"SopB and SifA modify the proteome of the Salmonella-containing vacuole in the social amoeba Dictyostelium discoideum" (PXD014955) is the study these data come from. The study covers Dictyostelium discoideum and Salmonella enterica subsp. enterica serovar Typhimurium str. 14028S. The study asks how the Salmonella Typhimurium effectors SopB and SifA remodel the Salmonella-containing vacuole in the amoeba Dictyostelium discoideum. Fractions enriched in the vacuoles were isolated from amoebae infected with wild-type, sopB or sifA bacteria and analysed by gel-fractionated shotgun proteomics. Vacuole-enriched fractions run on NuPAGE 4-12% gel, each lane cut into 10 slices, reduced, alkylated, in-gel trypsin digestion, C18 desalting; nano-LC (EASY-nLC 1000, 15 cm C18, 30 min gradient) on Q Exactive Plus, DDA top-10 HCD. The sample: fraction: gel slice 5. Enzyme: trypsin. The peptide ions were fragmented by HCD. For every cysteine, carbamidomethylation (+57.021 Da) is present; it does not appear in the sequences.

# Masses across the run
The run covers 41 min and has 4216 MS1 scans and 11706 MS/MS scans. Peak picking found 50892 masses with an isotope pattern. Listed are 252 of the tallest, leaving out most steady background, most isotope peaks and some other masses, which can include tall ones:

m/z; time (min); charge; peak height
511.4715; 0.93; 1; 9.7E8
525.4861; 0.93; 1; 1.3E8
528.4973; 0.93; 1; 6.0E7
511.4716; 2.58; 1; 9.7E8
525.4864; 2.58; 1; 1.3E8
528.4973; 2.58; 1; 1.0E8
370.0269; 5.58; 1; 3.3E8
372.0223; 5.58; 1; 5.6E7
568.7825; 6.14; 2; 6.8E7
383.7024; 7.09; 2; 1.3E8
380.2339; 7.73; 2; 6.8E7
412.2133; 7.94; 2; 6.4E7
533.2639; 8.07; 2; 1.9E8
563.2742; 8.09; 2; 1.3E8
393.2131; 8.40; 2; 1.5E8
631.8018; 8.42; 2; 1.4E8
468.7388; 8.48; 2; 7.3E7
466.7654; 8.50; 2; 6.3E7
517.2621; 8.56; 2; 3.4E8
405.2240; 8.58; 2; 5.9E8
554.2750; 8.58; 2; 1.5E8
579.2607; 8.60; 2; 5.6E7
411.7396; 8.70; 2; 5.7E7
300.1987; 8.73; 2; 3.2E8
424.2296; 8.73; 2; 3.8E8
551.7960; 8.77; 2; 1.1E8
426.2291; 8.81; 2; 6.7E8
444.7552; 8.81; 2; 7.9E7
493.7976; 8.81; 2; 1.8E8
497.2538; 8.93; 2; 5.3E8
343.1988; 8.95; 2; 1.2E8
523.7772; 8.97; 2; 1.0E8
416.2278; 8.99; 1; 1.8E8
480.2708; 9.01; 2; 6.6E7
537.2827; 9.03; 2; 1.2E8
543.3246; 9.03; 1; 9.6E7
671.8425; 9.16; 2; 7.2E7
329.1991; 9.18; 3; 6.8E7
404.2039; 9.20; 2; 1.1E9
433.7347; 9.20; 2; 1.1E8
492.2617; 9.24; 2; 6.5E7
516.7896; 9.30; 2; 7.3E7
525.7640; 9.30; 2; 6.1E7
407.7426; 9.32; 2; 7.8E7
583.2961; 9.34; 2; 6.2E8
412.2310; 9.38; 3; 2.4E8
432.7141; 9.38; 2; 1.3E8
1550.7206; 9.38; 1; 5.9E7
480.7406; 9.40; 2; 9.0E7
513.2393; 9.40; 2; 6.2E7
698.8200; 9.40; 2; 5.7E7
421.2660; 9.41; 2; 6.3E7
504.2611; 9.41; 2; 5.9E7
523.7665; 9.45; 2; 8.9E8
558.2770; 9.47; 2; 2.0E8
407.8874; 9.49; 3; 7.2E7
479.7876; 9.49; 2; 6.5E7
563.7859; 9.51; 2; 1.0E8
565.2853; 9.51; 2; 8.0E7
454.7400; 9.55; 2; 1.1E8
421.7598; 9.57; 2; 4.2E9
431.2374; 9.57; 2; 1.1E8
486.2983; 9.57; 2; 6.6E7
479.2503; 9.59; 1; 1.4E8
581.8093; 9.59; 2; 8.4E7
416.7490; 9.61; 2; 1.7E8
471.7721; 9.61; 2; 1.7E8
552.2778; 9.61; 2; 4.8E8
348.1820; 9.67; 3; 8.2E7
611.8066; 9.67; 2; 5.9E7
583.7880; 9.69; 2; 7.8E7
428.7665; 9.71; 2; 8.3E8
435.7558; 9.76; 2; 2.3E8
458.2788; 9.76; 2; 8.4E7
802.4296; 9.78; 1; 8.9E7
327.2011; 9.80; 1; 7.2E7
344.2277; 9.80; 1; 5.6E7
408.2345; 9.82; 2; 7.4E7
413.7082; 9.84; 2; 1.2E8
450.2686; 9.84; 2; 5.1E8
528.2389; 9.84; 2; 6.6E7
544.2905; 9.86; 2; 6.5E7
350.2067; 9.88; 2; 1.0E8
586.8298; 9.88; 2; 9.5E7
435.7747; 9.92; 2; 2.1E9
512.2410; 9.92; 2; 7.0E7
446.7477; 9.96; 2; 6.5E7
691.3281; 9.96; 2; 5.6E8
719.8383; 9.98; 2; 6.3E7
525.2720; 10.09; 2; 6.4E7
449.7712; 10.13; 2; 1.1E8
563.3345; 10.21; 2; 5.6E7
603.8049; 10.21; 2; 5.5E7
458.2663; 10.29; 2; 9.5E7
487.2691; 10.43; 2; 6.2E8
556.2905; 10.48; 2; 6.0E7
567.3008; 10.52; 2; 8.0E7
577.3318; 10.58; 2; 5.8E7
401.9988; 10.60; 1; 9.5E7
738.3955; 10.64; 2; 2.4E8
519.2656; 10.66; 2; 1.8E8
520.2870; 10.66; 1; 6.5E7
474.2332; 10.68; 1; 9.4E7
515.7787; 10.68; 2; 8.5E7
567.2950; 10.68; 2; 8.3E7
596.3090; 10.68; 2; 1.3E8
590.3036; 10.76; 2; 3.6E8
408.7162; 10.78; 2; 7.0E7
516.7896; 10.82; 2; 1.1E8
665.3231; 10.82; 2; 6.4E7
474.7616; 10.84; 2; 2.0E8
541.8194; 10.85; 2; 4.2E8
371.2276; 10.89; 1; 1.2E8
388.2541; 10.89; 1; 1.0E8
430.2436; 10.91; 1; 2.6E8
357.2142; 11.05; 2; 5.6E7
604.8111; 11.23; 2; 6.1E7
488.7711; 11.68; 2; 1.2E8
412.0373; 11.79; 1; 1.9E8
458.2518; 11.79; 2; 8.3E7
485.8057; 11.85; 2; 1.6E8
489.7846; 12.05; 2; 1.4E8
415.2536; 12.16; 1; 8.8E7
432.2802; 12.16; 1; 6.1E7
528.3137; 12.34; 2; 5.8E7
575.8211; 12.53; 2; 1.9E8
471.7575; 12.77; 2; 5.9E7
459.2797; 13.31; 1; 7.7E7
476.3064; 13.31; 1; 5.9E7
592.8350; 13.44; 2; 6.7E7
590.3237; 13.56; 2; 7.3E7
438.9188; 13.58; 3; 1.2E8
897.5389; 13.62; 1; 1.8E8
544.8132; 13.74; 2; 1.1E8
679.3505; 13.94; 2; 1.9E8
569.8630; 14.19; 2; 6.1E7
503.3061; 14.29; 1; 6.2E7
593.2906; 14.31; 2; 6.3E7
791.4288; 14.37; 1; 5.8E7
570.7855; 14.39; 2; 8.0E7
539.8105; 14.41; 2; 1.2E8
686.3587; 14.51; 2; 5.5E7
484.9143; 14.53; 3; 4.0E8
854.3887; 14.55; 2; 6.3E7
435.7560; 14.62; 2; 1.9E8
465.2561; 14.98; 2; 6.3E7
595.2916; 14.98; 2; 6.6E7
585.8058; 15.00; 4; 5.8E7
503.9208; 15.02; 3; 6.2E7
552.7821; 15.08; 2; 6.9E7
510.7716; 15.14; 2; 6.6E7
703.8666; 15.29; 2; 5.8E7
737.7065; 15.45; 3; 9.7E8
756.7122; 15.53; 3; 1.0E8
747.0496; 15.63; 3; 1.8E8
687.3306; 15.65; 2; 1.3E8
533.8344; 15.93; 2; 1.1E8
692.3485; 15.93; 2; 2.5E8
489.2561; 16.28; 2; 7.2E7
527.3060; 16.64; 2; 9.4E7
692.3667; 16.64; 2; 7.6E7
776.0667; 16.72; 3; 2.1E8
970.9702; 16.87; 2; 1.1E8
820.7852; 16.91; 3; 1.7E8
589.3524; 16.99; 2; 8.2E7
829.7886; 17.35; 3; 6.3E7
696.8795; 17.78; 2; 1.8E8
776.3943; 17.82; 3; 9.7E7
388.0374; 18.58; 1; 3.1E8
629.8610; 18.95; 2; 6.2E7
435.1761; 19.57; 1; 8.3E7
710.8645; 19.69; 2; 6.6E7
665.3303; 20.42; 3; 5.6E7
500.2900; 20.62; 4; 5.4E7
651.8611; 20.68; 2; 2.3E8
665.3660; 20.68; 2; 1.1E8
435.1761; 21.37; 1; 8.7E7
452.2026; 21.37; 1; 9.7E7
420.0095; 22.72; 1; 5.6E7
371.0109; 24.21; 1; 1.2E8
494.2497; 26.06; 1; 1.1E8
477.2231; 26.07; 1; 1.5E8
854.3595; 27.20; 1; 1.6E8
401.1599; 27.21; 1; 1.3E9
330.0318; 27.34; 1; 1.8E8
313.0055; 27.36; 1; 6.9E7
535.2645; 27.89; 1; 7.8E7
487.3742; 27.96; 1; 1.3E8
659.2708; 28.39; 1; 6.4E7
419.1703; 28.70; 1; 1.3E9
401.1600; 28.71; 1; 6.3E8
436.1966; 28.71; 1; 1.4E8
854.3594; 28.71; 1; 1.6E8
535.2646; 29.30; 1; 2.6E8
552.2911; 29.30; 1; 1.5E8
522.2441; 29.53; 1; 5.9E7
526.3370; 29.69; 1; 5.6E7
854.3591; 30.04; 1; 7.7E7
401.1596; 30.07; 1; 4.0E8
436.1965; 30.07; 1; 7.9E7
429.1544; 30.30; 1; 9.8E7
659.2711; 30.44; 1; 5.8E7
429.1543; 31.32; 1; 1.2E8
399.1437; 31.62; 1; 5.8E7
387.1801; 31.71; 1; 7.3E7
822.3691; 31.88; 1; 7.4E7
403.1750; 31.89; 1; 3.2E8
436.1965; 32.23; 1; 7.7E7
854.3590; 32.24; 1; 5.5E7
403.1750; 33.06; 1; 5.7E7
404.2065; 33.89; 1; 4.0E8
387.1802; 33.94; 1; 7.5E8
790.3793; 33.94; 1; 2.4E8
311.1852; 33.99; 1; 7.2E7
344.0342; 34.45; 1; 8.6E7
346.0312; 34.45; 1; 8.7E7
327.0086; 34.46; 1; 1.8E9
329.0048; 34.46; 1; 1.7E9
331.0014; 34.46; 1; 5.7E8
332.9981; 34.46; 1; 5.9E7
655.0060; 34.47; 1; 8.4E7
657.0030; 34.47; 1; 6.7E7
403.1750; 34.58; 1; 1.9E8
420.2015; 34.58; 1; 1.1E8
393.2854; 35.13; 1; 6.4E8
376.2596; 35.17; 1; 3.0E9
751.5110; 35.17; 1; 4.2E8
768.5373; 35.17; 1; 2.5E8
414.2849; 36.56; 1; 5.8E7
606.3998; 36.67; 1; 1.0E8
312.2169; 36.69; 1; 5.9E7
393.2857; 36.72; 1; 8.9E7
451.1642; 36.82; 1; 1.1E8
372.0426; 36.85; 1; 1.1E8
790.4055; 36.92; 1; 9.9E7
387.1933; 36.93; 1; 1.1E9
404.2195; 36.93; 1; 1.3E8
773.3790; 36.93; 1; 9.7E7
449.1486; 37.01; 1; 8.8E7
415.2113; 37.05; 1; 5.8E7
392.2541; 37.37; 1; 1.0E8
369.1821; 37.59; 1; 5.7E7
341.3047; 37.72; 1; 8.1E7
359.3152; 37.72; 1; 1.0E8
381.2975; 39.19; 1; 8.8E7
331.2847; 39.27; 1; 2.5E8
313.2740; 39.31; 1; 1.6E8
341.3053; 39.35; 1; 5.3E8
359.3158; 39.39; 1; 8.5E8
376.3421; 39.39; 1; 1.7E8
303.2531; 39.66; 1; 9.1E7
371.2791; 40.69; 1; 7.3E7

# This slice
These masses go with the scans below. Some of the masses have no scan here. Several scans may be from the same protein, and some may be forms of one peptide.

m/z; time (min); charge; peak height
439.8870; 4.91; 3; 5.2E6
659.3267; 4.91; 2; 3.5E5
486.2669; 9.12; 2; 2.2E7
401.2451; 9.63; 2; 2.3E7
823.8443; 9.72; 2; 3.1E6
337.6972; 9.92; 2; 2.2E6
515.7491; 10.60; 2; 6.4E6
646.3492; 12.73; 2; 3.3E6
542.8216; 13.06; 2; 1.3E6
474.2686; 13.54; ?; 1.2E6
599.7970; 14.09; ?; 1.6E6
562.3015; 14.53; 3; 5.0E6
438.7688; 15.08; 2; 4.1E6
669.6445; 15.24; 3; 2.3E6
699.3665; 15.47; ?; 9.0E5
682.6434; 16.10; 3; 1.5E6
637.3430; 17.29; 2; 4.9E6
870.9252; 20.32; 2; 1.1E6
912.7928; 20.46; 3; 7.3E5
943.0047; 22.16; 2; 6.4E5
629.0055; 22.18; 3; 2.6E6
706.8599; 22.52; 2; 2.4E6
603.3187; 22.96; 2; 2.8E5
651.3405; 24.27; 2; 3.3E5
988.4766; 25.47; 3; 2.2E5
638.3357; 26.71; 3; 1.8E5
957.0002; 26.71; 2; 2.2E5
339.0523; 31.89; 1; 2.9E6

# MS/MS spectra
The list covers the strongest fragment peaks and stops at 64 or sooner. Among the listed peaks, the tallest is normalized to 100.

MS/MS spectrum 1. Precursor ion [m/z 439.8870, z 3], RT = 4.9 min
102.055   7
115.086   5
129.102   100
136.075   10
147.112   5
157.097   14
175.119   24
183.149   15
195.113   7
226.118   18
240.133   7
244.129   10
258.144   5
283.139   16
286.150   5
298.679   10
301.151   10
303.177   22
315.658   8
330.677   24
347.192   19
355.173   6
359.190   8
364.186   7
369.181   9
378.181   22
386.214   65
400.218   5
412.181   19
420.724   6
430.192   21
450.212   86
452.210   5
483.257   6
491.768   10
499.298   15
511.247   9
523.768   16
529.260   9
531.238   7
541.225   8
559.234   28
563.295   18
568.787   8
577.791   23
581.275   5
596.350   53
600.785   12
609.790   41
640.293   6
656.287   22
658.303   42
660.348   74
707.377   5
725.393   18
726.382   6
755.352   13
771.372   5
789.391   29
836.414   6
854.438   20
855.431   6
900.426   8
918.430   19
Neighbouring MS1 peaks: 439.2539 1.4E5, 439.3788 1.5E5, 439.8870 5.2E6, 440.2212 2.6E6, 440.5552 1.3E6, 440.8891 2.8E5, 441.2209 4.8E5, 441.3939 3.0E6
Shortlist:
1. VGDKEEPIM(ox)QR (99%)
Source protein: V-type proton ATPase catalytic subunit A (vatA, P54647)
Peaks accounted for:
ion	m/z
a2	129.102
y3	450.212
y5	660.348
y3-CH4SO	386.214
y5-CH4SO	596.350
b6	658.303
y10++	609.790
y6	789.391
y5++	330.677
y1	175.119
y10-CH4SO++	577.791
b7++	378.181
y2	303.177
internal-GDKE	430.192
y7-CH4SO	854.438
y7	918.430
y4	563.295
y6-CH4SO	725.393
y8++	523.768
y4-CH4SO	499.298
b2	157.097
b7	755.352
y10-H2O++	600.785
internal-GDK	301.151
y8-CH4SO++	491.768
a3	244.129
y5-CH4SO++	298.679
b5-H2O	511.247
b5	529.260
y7-H2O	900.426
internal-KE-H2O	240.133
Imm-E	102.055
b6-H2O	640.293
internal-KE	258.144
y2-NH3	286.150
y9++	581.275
b4	400.218
y6-H2O	771.372

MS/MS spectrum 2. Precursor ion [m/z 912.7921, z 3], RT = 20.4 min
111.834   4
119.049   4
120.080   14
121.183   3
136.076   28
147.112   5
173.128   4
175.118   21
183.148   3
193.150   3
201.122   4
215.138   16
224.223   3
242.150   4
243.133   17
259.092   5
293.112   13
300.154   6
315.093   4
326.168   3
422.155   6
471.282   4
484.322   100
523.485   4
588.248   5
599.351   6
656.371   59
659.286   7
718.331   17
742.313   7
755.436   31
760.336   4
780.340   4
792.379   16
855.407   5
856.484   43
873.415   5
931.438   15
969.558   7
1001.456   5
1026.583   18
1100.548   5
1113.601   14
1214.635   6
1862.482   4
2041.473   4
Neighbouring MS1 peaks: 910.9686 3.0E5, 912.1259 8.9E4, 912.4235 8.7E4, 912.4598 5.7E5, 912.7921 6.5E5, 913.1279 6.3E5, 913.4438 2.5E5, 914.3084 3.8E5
Shortlist:
1. LEEDTATIQVYEETSGLTVGDPVLR at M+1 (99%)
Source protein: V-type proton ATPase catalytic subunit A (vatA, P54647)
Peaks accounted for:
ion	m/z
y4	484.322
y6	656.371
y8	856.484
y7	755.436
Imm-Y	136.076
y1	175.118
y10	1026.583
b2	243.133
a2	215.138
internal-YE	293.112
b7-H2O	742.313
y9	969.558
b6	659.286
internal-YEE	422.155
y5	599.351
internal-EE	259.092
b8-H2O	855.407
b8	873.415
b10	1100.548
b5	588.248
internal-TV-CO	173.128
b7	760.336
internal-TV	201.122
internal-IQ	242.150

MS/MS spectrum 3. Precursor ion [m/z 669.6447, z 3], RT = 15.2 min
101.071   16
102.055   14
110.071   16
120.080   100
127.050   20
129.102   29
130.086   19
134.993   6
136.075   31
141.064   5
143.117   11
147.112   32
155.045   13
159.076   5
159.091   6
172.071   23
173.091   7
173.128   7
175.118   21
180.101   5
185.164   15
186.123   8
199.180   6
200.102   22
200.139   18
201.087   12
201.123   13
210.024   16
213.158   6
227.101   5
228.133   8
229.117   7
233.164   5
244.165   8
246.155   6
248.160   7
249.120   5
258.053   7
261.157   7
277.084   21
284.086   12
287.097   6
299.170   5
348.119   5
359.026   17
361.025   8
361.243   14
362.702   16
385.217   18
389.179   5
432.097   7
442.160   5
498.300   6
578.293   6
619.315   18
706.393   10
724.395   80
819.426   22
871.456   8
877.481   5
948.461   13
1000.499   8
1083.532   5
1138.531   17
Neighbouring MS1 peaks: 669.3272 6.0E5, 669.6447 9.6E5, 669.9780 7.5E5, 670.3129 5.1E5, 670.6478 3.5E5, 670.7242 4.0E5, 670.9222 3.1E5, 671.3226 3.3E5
Shortlist:
1. GNEM(ox)AEVLM(ox)EFPELHTK (99%)
Source protein: V-type proton ATPase catalytic subunit A (vatA, P54647)
Peaks accounted for:
ion	m/z
Imm-F	120.080
y6	724.395
y1	147.112
y1-H2O	129.102
b2	172.071
internal-EM(ox)	277.084
y1-NH3	130.086
y3	385.217
y6++	362.702
Imm-H	110.071
internal-VL-CO	185.164
Imm-E	102.055
b2-NH3	155.045
internal-EV-CO	201.123
internal-AE	201.087
b3-NH3	284.086
y7	871.456
y8	1000.499
y2	248.160
internal-EV	229.117
internal-AE-CO	173.091
internal-PELHT	578.293
internal-VL	213.158
y4	498.300
internal-PE	227.101
internal-EM(ox)A	348.119

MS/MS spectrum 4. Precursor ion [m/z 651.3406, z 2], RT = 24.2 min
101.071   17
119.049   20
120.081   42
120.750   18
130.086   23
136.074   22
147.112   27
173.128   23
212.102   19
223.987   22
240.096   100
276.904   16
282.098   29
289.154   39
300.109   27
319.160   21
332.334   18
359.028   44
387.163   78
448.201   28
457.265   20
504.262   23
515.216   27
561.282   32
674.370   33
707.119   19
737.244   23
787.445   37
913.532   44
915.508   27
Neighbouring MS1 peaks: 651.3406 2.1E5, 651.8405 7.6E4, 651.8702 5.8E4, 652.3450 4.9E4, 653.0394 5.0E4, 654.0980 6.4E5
Shortlist:
1. (fo)-NPFQLIIEGDK (90%)
Source protein: Acetylornithine deacetylase (argE, P54638)
Peaks accounted for:
ion	m/z
b2	240.096
b3	387.163
Imm-F	120.081
y7	787.445
y6	674.370
y5	561.282
y4	448.201
y8	915.508
y1	147.112
b4	515.216
y1-NH3	130.086
y3	319.160
a2	212.102
Imm-Q	101.071

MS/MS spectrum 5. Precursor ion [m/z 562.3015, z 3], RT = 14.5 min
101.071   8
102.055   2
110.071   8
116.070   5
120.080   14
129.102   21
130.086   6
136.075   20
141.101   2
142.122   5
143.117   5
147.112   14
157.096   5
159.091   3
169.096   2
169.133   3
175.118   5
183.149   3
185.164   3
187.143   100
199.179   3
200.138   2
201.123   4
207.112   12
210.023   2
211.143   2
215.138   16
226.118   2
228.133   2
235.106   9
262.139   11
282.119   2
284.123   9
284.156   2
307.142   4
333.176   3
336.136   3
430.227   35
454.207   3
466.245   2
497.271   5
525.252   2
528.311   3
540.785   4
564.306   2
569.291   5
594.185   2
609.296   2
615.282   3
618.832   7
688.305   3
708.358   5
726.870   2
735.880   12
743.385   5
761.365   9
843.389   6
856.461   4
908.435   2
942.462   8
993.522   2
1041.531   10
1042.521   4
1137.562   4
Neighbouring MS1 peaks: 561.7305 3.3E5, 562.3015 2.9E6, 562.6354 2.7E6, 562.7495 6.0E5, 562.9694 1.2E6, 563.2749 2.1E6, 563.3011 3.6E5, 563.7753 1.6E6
Shortlist:
1. TISFVGSHLDVVPADK (99%)
Source protein: Acetylornithine deacetylase (argE, P54638)
Peaks accounted for:
ion	m/z
a2	187.143
y4	430.227
y1-H2O	129.102
b2	215.138
Imm-F	120.080
y1	147.112
y14++	735.880
internal-SF-CO	207.112
y2	262.139
internal-SF	235.106
internal-PAD	284.123
Imm-H	110.071
y12++	618.832
y1-NH3	130.086
y7	743.385
internal-VG	157.096
y9++	497.271
y11++	569.291
internal-IS	201.123
y10++	540.785
y3	333.176
internal-GSH	282.119
internal-PA-CO	141.101
internal-PA	169.096
y14-H2O++	726.870
b3-H2O	284.156

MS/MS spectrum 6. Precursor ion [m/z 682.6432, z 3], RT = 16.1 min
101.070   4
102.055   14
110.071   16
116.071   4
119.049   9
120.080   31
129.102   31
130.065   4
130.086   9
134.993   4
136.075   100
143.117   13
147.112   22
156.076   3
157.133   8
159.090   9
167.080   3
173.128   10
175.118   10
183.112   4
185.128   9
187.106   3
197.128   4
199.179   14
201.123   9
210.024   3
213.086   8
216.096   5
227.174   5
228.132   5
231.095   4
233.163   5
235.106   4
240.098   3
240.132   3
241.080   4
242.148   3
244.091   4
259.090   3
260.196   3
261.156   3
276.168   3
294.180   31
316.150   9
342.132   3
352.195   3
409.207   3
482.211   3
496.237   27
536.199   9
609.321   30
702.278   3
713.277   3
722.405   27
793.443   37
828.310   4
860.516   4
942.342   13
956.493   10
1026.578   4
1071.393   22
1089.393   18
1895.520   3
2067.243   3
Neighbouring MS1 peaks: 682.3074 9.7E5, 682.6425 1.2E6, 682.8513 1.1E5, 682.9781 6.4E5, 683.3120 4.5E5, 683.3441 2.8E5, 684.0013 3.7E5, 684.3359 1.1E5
Shortlist:
1. EETYHADNEYALLSDFK at M+1 (99%)
Source protein: Acetylornithine deacetylase (argE, P54638)
Peaks accounted for:
ion	m/z
Imm-Y	136.075
y7	793.443
Imm-F	120.080
y1-H2O	129.102
y2	294.180
y5	609.321
y6	722.405
y4	496.237
y1	147.112
b9-H2O	1071.393
Imm-H	110.071
a1	102.055
internal-LL-CO	199.179
y8	956.493
internal-LS-CO	173.128
internal-LS	201.123
internal-LSD	316.150
internal-AL	185.128
b9-H2O++	536.199
y1-NH3	130.086
internal-AL-CO	157.133
internal-NE-CO	216.096
internal-LL	227.174
b2-H2O	241.080
b7-H2O	828.310
internal-LS-H2O	183.112
internal-YA	235.106
internal-NE	244.091
a2	231.095
b3-H2O	342.132
b6-H2O	713.277
y3	409.207
y2-H2O	276.168
b2	259.090

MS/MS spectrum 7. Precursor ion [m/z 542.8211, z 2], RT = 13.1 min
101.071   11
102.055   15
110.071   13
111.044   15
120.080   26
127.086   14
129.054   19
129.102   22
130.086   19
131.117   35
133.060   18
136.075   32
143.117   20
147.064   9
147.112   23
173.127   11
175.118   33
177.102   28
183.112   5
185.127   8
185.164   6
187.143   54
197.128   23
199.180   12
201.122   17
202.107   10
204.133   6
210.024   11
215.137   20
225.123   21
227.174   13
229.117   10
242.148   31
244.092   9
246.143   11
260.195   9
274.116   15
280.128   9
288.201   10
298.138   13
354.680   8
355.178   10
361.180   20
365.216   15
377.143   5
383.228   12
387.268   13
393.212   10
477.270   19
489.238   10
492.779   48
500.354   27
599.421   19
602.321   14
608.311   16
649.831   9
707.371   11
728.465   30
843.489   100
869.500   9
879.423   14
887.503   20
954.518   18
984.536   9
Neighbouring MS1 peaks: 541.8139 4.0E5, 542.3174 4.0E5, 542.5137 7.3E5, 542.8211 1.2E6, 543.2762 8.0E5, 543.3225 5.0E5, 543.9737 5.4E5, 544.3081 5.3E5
Shortlist:
1. LQDEVIVLR (99%)
Source protein: PH domain-containing rcdII (rcdII, Q54Q72)
Peaks accounted for:
ion	m/z
y7	843.489
y1	175.118
b2	242.148
y6	728.465
y4	500.354
b2-NH3	225.123
y5	599.421
y8-H2O++	477.270
y8-NH3	954.518
Imm-E	102.055
y3	387.268
Imm-Q	101.071
y2	288.201

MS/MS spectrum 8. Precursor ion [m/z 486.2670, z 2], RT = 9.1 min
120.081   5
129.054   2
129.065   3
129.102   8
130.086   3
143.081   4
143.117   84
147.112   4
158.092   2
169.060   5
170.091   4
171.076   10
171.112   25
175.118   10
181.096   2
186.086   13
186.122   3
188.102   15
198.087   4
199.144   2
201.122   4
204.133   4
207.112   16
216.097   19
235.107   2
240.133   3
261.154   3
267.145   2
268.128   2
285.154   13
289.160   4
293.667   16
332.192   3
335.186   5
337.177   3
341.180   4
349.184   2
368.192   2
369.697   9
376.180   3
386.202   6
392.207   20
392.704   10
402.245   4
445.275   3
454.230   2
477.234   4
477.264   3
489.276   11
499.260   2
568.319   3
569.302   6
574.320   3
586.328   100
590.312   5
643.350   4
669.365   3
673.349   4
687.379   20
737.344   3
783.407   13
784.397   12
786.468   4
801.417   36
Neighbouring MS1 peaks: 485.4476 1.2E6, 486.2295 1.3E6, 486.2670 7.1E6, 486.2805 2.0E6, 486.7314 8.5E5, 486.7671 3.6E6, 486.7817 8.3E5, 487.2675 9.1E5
Shortlist:
1. GINTPSLNR (99%)
Source protein: V-type proton ATPase catalytic subunit A (vatA, P54647)
Peaks accounted for:
ion	m/z
y5	586.328
a2	143.117
y7	801.417
b2	171.112
y6	687.379
y7-H2O++	392.207
internal-NT	216.097
y5++	293.667
internal-NT-CO	188.102
b3	285.154
y7-H2O	783.407
y7-NH3	784.397
y4	489.276
y1	175.118
y7-NH3++	392.704
y5-NH3	569.302
b4	386.202
y6-H2O++	335.186
y2	289.160
internal-SL	201.122
y3	402.245
internal-NT-H2O	198.087
y5-H2O	568.319
y6-H2O	669.365
parent-H2O++	477.264
b3-NH3	268.128
b4-H2O	368.192
b3-H2O	267.145
y1-NH3	158.092
Likely interfering peptide: GQVLEIQGK (2+), giving y1 147.112, b2 186.086, y2 204.133, y3 332.192, y4 445.275, y5 574.320, y7 786.468

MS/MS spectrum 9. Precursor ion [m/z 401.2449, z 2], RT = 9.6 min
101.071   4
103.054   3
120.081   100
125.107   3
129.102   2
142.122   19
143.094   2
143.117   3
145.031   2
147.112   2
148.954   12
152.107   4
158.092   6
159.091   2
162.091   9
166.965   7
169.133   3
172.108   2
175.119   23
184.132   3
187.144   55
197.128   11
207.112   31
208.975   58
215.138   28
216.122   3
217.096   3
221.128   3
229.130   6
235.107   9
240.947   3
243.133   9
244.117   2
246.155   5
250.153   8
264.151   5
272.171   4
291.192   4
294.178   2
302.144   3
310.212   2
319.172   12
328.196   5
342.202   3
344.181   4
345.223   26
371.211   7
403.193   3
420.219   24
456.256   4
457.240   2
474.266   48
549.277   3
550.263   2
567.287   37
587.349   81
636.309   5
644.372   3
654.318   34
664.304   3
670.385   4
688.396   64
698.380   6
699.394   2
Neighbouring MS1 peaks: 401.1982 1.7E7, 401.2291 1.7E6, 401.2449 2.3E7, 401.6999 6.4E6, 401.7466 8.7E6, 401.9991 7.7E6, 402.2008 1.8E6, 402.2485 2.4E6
Shortlist:
1. ITIEVAR (95%)
Source protein: V-type proton ATPase catalytic subunit A (vatA, P54647)
Peaks accounted for:
ion	m/z
y5	587.349
y6	688.396
a2	187.144
y4	474.266
b2	215.138
y3	345.223
y1	175.119
b2-H2O	197.128
internal-IE	243.133
y1-NH3	158.092
y2-NH3	229.130
y2	246.155
y3-NH3	328.196
y4-H2O	456.256
y6-H2O	670.385
internal-TIE	344.181
internal-IEV	342.202
y5++	294.178
b3-H2O	310.212
y4-NH3	457.240

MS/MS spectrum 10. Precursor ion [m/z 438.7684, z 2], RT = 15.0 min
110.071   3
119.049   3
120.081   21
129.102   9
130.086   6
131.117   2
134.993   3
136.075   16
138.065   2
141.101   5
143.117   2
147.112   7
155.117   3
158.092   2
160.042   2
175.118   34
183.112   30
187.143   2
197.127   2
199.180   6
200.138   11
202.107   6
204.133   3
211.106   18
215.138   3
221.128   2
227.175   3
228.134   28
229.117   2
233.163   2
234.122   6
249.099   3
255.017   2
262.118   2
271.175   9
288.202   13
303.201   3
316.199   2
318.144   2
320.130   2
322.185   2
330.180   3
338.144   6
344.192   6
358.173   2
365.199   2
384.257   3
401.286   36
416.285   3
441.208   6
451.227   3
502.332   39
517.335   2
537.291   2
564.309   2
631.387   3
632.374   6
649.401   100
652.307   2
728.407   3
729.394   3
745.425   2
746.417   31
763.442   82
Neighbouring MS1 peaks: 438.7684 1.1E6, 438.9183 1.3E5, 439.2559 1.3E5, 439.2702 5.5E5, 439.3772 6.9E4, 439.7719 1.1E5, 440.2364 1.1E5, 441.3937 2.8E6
Shortlist:
1. INFTLLR (99%)
Source protein: Uncharacterized protein (DDB_G0272550, Q559I6)
Peaks accounted for:
ion	m/z
y5	649.401
y6	763.442
y4	502.332
y3	401.286
y1	175.118
y6-NH3	746.417
b2	228.134
Imm-F	120.081
b2-NH3	211.106
y2	288.202
a2	200.138
y2-NH3	271.175
internal-NF-CO	234.122
y5-NH3	632.374
internal-LL-CO	199.180
y5-H2O	631.387
internal-TL	215.138
y3-NH3	384.257
internal-LL	227.175
y1-NH3	158.092
internal-TL-CO	187.143
internal-NF	262.118
y5-H2O++	316.199
internal-TL-H2O	197.127
b3-NH3	358.173

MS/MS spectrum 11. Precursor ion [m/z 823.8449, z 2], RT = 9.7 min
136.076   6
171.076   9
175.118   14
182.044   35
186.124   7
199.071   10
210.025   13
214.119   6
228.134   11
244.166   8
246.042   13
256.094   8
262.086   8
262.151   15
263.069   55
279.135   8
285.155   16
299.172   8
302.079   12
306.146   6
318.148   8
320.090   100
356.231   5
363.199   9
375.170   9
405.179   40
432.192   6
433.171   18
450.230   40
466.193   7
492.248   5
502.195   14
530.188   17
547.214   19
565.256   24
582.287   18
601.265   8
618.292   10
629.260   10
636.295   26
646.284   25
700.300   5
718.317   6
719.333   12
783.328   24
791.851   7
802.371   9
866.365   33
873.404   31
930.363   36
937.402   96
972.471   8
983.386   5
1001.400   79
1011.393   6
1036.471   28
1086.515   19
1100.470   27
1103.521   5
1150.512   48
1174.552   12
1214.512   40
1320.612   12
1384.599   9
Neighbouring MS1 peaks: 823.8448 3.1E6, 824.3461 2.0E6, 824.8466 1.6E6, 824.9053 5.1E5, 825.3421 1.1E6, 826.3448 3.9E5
Shortlist:
1. DM(ox)GLNVAMM(diox)ADSTSR (55%)
2. DM(ox)GLNVAM(diox)MADSTSR (35%)
Source protein: V-type proton ATPase catalytic subunit A (vatA, P54647)
Peaks accounted for (best match):
ion	m/z
b3	320.090
y9	1001.400
b2	263.069
y11	1214.512
y4	450.230
a4	405.179
y8	930.363
y10	1100.470
y6	636.295
b6	646.284
y5	565.256
b5	547.214
b6-CH4SO	582.287
b4	433.171
b5-NH3	530.188
internal-GLN	285.155
y2	262.151
y1	175.118
b3-H2O	302.079
internal-LN	228.134
a6	618.292
b6-NH3	629.260
b2-CH4SO	199.071
y3	363.199
b3-CH4SO	256.094
internal-M(ox)GL	318.148
internal-NV-CO	186.124
b9	1011.393
internal-NV	214.119
internal-M(ox)GLN	432.192
b7-NH3	700.300
y9-H2O	983.386

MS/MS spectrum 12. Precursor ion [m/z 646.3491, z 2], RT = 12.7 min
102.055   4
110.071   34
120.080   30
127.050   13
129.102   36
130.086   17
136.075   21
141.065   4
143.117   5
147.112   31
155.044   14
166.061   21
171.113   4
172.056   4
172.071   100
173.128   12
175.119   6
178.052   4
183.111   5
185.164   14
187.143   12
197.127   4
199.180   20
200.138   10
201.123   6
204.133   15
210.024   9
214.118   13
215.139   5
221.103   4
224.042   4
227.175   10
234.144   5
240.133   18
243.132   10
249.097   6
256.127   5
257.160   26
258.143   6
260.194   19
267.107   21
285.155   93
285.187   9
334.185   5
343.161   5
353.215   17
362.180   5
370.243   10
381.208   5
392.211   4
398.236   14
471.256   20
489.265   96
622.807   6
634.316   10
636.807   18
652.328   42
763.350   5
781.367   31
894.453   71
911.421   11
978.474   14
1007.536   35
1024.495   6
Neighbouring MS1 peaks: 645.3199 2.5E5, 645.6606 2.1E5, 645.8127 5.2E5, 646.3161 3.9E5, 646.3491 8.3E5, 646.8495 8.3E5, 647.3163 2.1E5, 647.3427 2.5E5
Shortlist:
1. GNIIIEYPGTSK (99%)
Source protein: Acetylornithine deacetylase (argE, P54638)
Peaks accounted for:
ion	m/z
b2	172.071
y5	489.265
b3	285.155
y8	894.453
y6	652.328
y1-H2O	129.102
y9	1007.536
y1	147.112
y7	781.367
a3	257.160
Imm-Y	136.075
y5-H2O	471.256
internal-II-CO	199.180
y1-NH3	130.086
b2-NH3	155.044
b4	398.236
a4	370.243
internal-IE	243.132
y6-H2O	634.316
internal-II	227.175
y2	234.144
b4-NH3	381.208
internal-PGT	256.127
internal-IE-CO	215.139
internal-PGTS	343.161
y4	392.211
Imm-E	102.055

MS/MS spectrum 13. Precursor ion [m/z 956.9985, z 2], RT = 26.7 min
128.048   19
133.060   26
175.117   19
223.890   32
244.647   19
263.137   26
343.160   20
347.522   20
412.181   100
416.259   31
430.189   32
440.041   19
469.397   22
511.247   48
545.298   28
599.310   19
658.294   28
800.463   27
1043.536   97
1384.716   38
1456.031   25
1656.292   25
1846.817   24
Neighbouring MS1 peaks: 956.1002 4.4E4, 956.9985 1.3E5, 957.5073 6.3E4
Shortlist:
1. (fo)-TVNSVELVNEALAEIQR (90%)
Source protein: Acetylornithine deacetylase (argE, P54638)
Peaks accounted for:
ion	m/z
b4-H2O	412.181
y9	1043.536
b5-H2O	511.247
y12	1384.716
b4	430.189
y3	416.259
y4	545.298
b6	658.294
y7	800.463
b3	343.160
y5-NH3	599.310
y1	175.117

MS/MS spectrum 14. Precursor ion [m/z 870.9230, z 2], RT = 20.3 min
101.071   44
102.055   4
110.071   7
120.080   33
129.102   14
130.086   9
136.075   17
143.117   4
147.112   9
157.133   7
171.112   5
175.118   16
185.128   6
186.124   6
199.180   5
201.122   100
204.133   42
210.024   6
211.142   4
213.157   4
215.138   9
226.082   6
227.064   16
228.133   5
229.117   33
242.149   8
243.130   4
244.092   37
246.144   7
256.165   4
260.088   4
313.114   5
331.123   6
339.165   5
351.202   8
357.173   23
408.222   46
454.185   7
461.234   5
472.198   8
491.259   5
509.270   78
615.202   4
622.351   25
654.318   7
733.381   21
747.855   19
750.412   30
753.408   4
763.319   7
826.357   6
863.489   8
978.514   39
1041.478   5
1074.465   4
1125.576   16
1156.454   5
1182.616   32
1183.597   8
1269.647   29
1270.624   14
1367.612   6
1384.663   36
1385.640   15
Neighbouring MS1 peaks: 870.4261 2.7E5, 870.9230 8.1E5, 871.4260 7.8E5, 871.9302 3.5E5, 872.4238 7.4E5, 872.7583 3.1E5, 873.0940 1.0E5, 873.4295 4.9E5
Shortlist:
1. DLQDSGFDIQITGFGK (99%)
Source protein: Acetylornithine deacetylase (argE, P54638)
Peaks accounted for:
ion	m/z
a2	201.122
y5	509.270
y4	408.222
Imm-Q	101.071
y2	204.133
y9	978.514
internal-QD	244.092
y13	1384.663
Imm-F	120.080
b2	229.117
y11	1182.616
y7	750.412
y12	1269.647
y6	622.351
b3	357.173
y7-NH3	733.381
y14-H2O++	747.855
y10	1125.576
y1-H2O	129.102
y1-NH3	130.086
y1	147.112
internal-IT	215.138
y8	863.489
y3	351.202
internal-LQ	242.149
b4	472.198
b7	763.319
b4-H2O	454.185
y2-H2O	186.124
internal-QDS	331.123
internal-QDS-H2O	313.114
y5-H2O	491.259
b3-H2O	339.165
internal-DSG	260.088

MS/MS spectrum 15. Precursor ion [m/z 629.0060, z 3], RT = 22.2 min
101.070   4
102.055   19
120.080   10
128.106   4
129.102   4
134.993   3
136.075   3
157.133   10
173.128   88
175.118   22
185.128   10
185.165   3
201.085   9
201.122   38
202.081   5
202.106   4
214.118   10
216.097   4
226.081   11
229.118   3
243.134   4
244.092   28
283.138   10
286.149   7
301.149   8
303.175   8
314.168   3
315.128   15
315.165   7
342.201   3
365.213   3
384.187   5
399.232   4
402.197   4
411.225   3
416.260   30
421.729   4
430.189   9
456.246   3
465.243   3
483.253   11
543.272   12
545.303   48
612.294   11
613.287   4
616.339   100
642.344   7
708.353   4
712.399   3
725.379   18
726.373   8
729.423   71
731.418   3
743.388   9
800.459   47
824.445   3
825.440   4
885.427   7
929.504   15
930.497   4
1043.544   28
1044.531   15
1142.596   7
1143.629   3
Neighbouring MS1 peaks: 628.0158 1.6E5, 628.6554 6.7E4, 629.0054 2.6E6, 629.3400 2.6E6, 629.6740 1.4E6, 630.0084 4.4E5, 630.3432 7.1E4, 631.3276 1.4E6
Relative to scan 13, this peptide measures about 27.99 Da lighter. The peaks in common include scan 13's y1, y3, y4, y7 and y9. Shifted by that mass: that scan's b3 to 315.165, b4 to 402.197.
Shortlist:
1. TVNSVELVNEALAEIQR (99%)
Source protein: Acetylornithine deacetylase (argE, P54638)
Peaks accounted for:
ion	m/z
y5	616.339
a2	173.128
y6	729.423
y4	545.303
y7	800.459
b2	201.122
y3	416.260
y9	1043.544
internal-NE	244.092
y1	175.118
Imm-E	102.055
b7-H2O	725.379
internal-NEA	315.128
y8	929.504
internal-NE-H2O	226.081
b5-H2O	483.253
b6-H2O	612.294
internal-VN	214.118
internal-AL-CO	157.133
internal-VNS-H2O	283.138
internal-AL	185.128
internal-NSVE	430.189
internal-EA	201.085
b7	743.388
y2	303.175
internal-VNS	301.149
b3	315.165
y2-NH3	286.149
internal-NS	202.081
b4-H2O	384.187
internal-NE-CO	216.097
b4	402.197
Imm-Q	101.070
y3-NH3	399.232
b8-NH3	825.440
internal-EL	243.134
internal-VEL	342.201
b8-H2O	824.445
internal-VE	229.118
y8-H2O++	456.246
y6++	365.213
internal-EAL	314.168
y6-NH3	712.399

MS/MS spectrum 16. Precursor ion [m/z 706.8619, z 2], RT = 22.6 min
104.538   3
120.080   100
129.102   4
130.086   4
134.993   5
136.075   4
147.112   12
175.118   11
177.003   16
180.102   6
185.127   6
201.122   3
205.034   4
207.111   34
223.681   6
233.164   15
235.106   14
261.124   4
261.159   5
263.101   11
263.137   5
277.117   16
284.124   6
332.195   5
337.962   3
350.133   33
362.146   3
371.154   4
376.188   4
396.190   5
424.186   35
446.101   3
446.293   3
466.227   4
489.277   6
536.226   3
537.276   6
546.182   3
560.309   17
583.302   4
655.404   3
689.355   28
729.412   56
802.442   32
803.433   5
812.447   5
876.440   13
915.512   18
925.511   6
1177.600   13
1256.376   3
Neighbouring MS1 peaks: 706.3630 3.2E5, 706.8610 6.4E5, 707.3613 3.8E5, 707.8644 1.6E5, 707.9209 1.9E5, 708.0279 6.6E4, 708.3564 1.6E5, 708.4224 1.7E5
Shortlist:
1. SFDFLLEALNSR at M+1 (90%)
Source protein: Acyl-coenzyme A oxidase (DDB_G0277477, Q8MMS1)
Peaks accounted for:
ion	m/z
Imm-F	120.080
a2	207.111
b3	350.133
y7	802.442
y6	689.355
y8	915.512
y5	560.309
internal-FL-CO	233.164
b2	235.106
y10	1177.600
y1	175.118
internal-FD	263.101
y4	489.277
internal-AL	185.127
internal-FL	261.159
y3	376.188

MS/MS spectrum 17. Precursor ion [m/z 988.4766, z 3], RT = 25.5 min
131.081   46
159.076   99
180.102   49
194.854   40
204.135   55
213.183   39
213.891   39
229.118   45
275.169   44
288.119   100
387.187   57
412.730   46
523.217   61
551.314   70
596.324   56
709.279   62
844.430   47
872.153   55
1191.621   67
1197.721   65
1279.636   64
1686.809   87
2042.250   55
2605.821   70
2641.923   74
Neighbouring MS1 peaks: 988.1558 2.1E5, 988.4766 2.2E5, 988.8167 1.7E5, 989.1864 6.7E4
Shortlist: unidentified

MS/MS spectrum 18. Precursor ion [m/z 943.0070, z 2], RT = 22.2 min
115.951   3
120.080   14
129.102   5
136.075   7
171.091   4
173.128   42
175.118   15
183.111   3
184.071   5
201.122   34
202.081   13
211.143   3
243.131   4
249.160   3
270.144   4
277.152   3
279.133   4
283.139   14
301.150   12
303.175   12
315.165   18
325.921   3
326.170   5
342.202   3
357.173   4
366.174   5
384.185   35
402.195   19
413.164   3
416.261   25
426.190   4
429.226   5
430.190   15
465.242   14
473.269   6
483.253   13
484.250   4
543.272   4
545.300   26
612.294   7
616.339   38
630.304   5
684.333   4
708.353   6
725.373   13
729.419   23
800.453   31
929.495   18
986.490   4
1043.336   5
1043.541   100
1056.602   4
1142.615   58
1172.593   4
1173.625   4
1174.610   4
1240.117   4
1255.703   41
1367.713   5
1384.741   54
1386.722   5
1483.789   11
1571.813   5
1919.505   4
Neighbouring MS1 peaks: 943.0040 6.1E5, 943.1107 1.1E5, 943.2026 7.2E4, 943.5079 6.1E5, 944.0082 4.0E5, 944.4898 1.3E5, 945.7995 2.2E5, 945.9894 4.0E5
Same neutral mass as scan 15, in a different charge state and at about the same time. Shared peaks include scan 15's y2, y3, y4, y5, y6, y7, y8 and y9.
Shortlist:
1. TVNSVELVNEALAEIQR (99%)
Source protein: Acetylornithine deacetylase (argE, P54638)
Peaks accounted for:
ion	m/z
y9	1043.541
y10	1142.615
y12	1384.741
a2	173.128
y11	1255.703
y5	616.339
b4-H2O	384.185
b2	201.122
y7	800.453
y4	545.300
y3	416.261
y6	729.419
b4	402.195
y8	929.495
b3	315.165
internal-NSVE	430.190
y1	175.118
internal-VNS-H2O	283.139
b5-H2O	483.253
internal-NS	202.081
b7-H2O	725.373
y2	303.175
internal-VNS	301.150
y13	1483.789
b6-H2O	612.294
b6	630.304
internal-NS-H2O	184.071
y12-NH3	1367.713
internal-EL	243.131
internal-VEL	342.202
b2-H2O	183.111

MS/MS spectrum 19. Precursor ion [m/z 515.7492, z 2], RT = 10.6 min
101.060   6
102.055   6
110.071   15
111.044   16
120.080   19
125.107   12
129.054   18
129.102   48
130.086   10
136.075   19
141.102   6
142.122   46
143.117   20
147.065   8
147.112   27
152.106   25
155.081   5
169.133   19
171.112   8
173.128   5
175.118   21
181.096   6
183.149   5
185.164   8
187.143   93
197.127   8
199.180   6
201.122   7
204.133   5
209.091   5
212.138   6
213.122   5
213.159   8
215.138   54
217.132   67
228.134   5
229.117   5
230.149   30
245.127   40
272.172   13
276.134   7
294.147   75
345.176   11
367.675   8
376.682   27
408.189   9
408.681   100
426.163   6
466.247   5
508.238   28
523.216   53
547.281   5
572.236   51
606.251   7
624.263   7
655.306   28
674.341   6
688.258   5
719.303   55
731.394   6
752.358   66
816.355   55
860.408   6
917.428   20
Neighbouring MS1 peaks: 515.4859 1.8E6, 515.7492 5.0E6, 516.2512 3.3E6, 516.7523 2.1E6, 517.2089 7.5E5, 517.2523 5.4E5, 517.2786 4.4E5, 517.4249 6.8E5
Shortlist:
1. LTPFYDM(ox)K (85%)
2. another sequence or form (15%)
Source protein: Acetylornithine deacetylase (argE, P54638)
Peaks accounted for:
ion	m/z
y6++	408.681
a2	187.143
y2	294.147
internal-PF-CO	217.132
y6-CH4SO	752.358
y5	719.303
y6	816.355
b2	215.138
internal-PFYD	523.216
y4	572.236
y1-H2O	129.102
internal-PF	245.127
y2-CH4SO	230.149
y5-CH4SO	655.306
y4-CH4SO	508.238
y6-CH4SO++	376.682
y1	147.112
Imm-F	120.080
Imm-Y	136.075
y3-CH4SO	345.176
y1-NH3	130.086
internal-PFY	408.189
b2-H2O	197.127
y2-H2O	276.134
internal-FYD	426.163

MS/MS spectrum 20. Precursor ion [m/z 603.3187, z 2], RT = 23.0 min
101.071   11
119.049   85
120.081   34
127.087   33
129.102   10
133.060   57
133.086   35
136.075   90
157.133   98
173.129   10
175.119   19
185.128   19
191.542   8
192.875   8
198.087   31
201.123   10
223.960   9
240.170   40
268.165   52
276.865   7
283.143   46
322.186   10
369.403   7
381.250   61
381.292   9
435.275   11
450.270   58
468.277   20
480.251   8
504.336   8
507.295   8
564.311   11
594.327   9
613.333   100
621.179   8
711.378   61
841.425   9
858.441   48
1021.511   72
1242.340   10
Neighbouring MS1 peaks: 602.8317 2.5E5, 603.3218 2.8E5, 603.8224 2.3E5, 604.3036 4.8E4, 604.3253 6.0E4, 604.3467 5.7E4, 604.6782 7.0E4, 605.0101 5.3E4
Shortlist:
1. AIYFFELFR (98%)
Source protein: Uncharacterized protein (DDB_G0271912, Q75JZ2)
Peaks accounted for:
ion	m/z
a2	157.133
Imm-Y	136.075
y7	1021.511
y5	711.378
y6	858.441
Imm-F	120.081
b2	185.128
y1	175.119
y3	435.275
y4	564.311
y2	322.186
y6-NH3	841.425

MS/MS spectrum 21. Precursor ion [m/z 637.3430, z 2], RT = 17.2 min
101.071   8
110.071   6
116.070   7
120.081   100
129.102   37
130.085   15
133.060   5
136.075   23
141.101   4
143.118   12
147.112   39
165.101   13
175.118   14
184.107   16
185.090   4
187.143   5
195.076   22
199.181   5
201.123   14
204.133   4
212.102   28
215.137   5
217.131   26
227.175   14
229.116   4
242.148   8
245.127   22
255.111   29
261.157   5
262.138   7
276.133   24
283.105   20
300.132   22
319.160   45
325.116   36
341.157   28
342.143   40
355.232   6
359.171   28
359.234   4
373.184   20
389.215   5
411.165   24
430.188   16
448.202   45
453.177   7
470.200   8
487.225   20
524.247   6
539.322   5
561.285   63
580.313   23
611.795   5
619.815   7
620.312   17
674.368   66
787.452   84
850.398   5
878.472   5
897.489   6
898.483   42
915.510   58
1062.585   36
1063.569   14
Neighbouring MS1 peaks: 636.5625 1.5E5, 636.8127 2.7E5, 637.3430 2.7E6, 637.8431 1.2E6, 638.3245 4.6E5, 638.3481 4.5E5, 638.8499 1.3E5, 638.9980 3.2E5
Against scan 4, this peptide measures about 28.00 Da lighter. The peaks in common include scan 4's y1, y3, y4, y5, y6, y7 and y8. Shifted by that mass: scan 4's b2 to 212.102, b3 to 359.171, b4 to 487.225.
Shortlist:
1. NPFQLIIEGDK (99%)
Source protein: Acetylornithine deacetylase (argE, P54638)
Peaks accounted for:
ion	m/z
Imm-F	120.081
y7	787.452
y6	674.368
y5	561.285
y8	915.510
y3	319.160
y4	448.202
y8-NH3	898.483
b3-NH3	342.143
y1	147.112
y1-H2O	129.102
y9	1062.585
b3	359.171
b3-H2O	341.157
b2	212.102
internal-PF-CO	217.131
internal-FQ	276.133
y10++	580.313
internal-PF	245.127
b2-NH3	195.076
b4	487.225
internal-PFQ	373.184
a2	184.107
y4-H2O	430.188
y1-NH3	130.085
internal-LI	227.175
internal-QL	242.148
Imm-Q	101.071
b4-NH3	470.200
y2	262.138
internal-QLI	355.232
internal-LI-CO	199.181
internal-FQL	389.215

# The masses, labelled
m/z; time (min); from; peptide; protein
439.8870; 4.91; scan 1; VGDKEEPIM(ox)QR; vatA
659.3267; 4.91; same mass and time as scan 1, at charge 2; VGDKEEPIM(ox)QR; vatA
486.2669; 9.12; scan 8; GINTPSLNR; vatA
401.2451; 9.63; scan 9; ITIEVAR; vatA
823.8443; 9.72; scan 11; DM(ox)GLNVAMM(diox)ADSTSR (site uncertain); vatA
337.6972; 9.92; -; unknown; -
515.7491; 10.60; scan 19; LTPFYDM(ox)K; argE
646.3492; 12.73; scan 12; GNIIIEYPGTSK; argE
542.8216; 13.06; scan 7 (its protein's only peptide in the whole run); LQDEVIVLR; rcdII (rests on one peptide)
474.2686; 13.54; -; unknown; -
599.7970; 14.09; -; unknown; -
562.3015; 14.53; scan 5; TISFVGSHLDVVPADK; argE
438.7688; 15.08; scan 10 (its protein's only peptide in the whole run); INFTLLR; Uncharacterized protein (Q559I6) (rests on one peptide)
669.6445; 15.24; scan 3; GNEM(ox)AEVLM(ox)EFPELHTK; vatA
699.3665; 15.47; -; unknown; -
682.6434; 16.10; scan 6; EETYHADNEYALLSDFK at M+1; argE
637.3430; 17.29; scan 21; NPFQLIIEGDK; argE
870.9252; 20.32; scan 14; DLQDSGFDIQITGFGK; argE
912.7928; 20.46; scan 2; LEEDTATIQVYEETSGLTVGDPVLR at M+1; vatA
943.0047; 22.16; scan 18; TVNSVELVNEALAEIQR; argE
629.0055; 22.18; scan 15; TVNSVELVNEALAEIQR; argE
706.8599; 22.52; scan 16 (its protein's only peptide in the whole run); SFDFLLEALNSR at M+1; Acyl-coenzyme A oxidase (Q8MMS1) (rests on one peptide)
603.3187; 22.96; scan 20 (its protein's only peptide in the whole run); AIYFFELFR; Uncharacterized protein (Q75JZ2) (rests on one peptide)
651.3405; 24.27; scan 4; (fo)-NPFQLIIEGDK; argE
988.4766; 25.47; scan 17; unknown; -
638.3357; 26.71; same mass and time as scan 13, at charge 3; (fo)-TVNSVELVNEALAEIQR; argE
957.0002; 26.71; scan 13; (fo)-TVNSVELVNEALAEIQR; argE
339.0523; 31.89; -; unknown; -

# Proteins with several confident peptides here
- Scans 1, 2, 3, 8, 9 and 11: 6 peptides of V-type proton ATPase catalytic subunit A (vatA, P54647). These scans cover residues 58-82, 122-130, 282-309, 340-354 and 508-514 of its 618 residues.
- Scans 4, 5, 6, 12, 13, 14, 15, 18, 19 and 21: 7 peptides of Acetylornithine deacetylase (argE, P54638). These scans cover residues 78-89, 96-111, 117-127, 233-249, 299-306 and 399-431 of its 447 residues.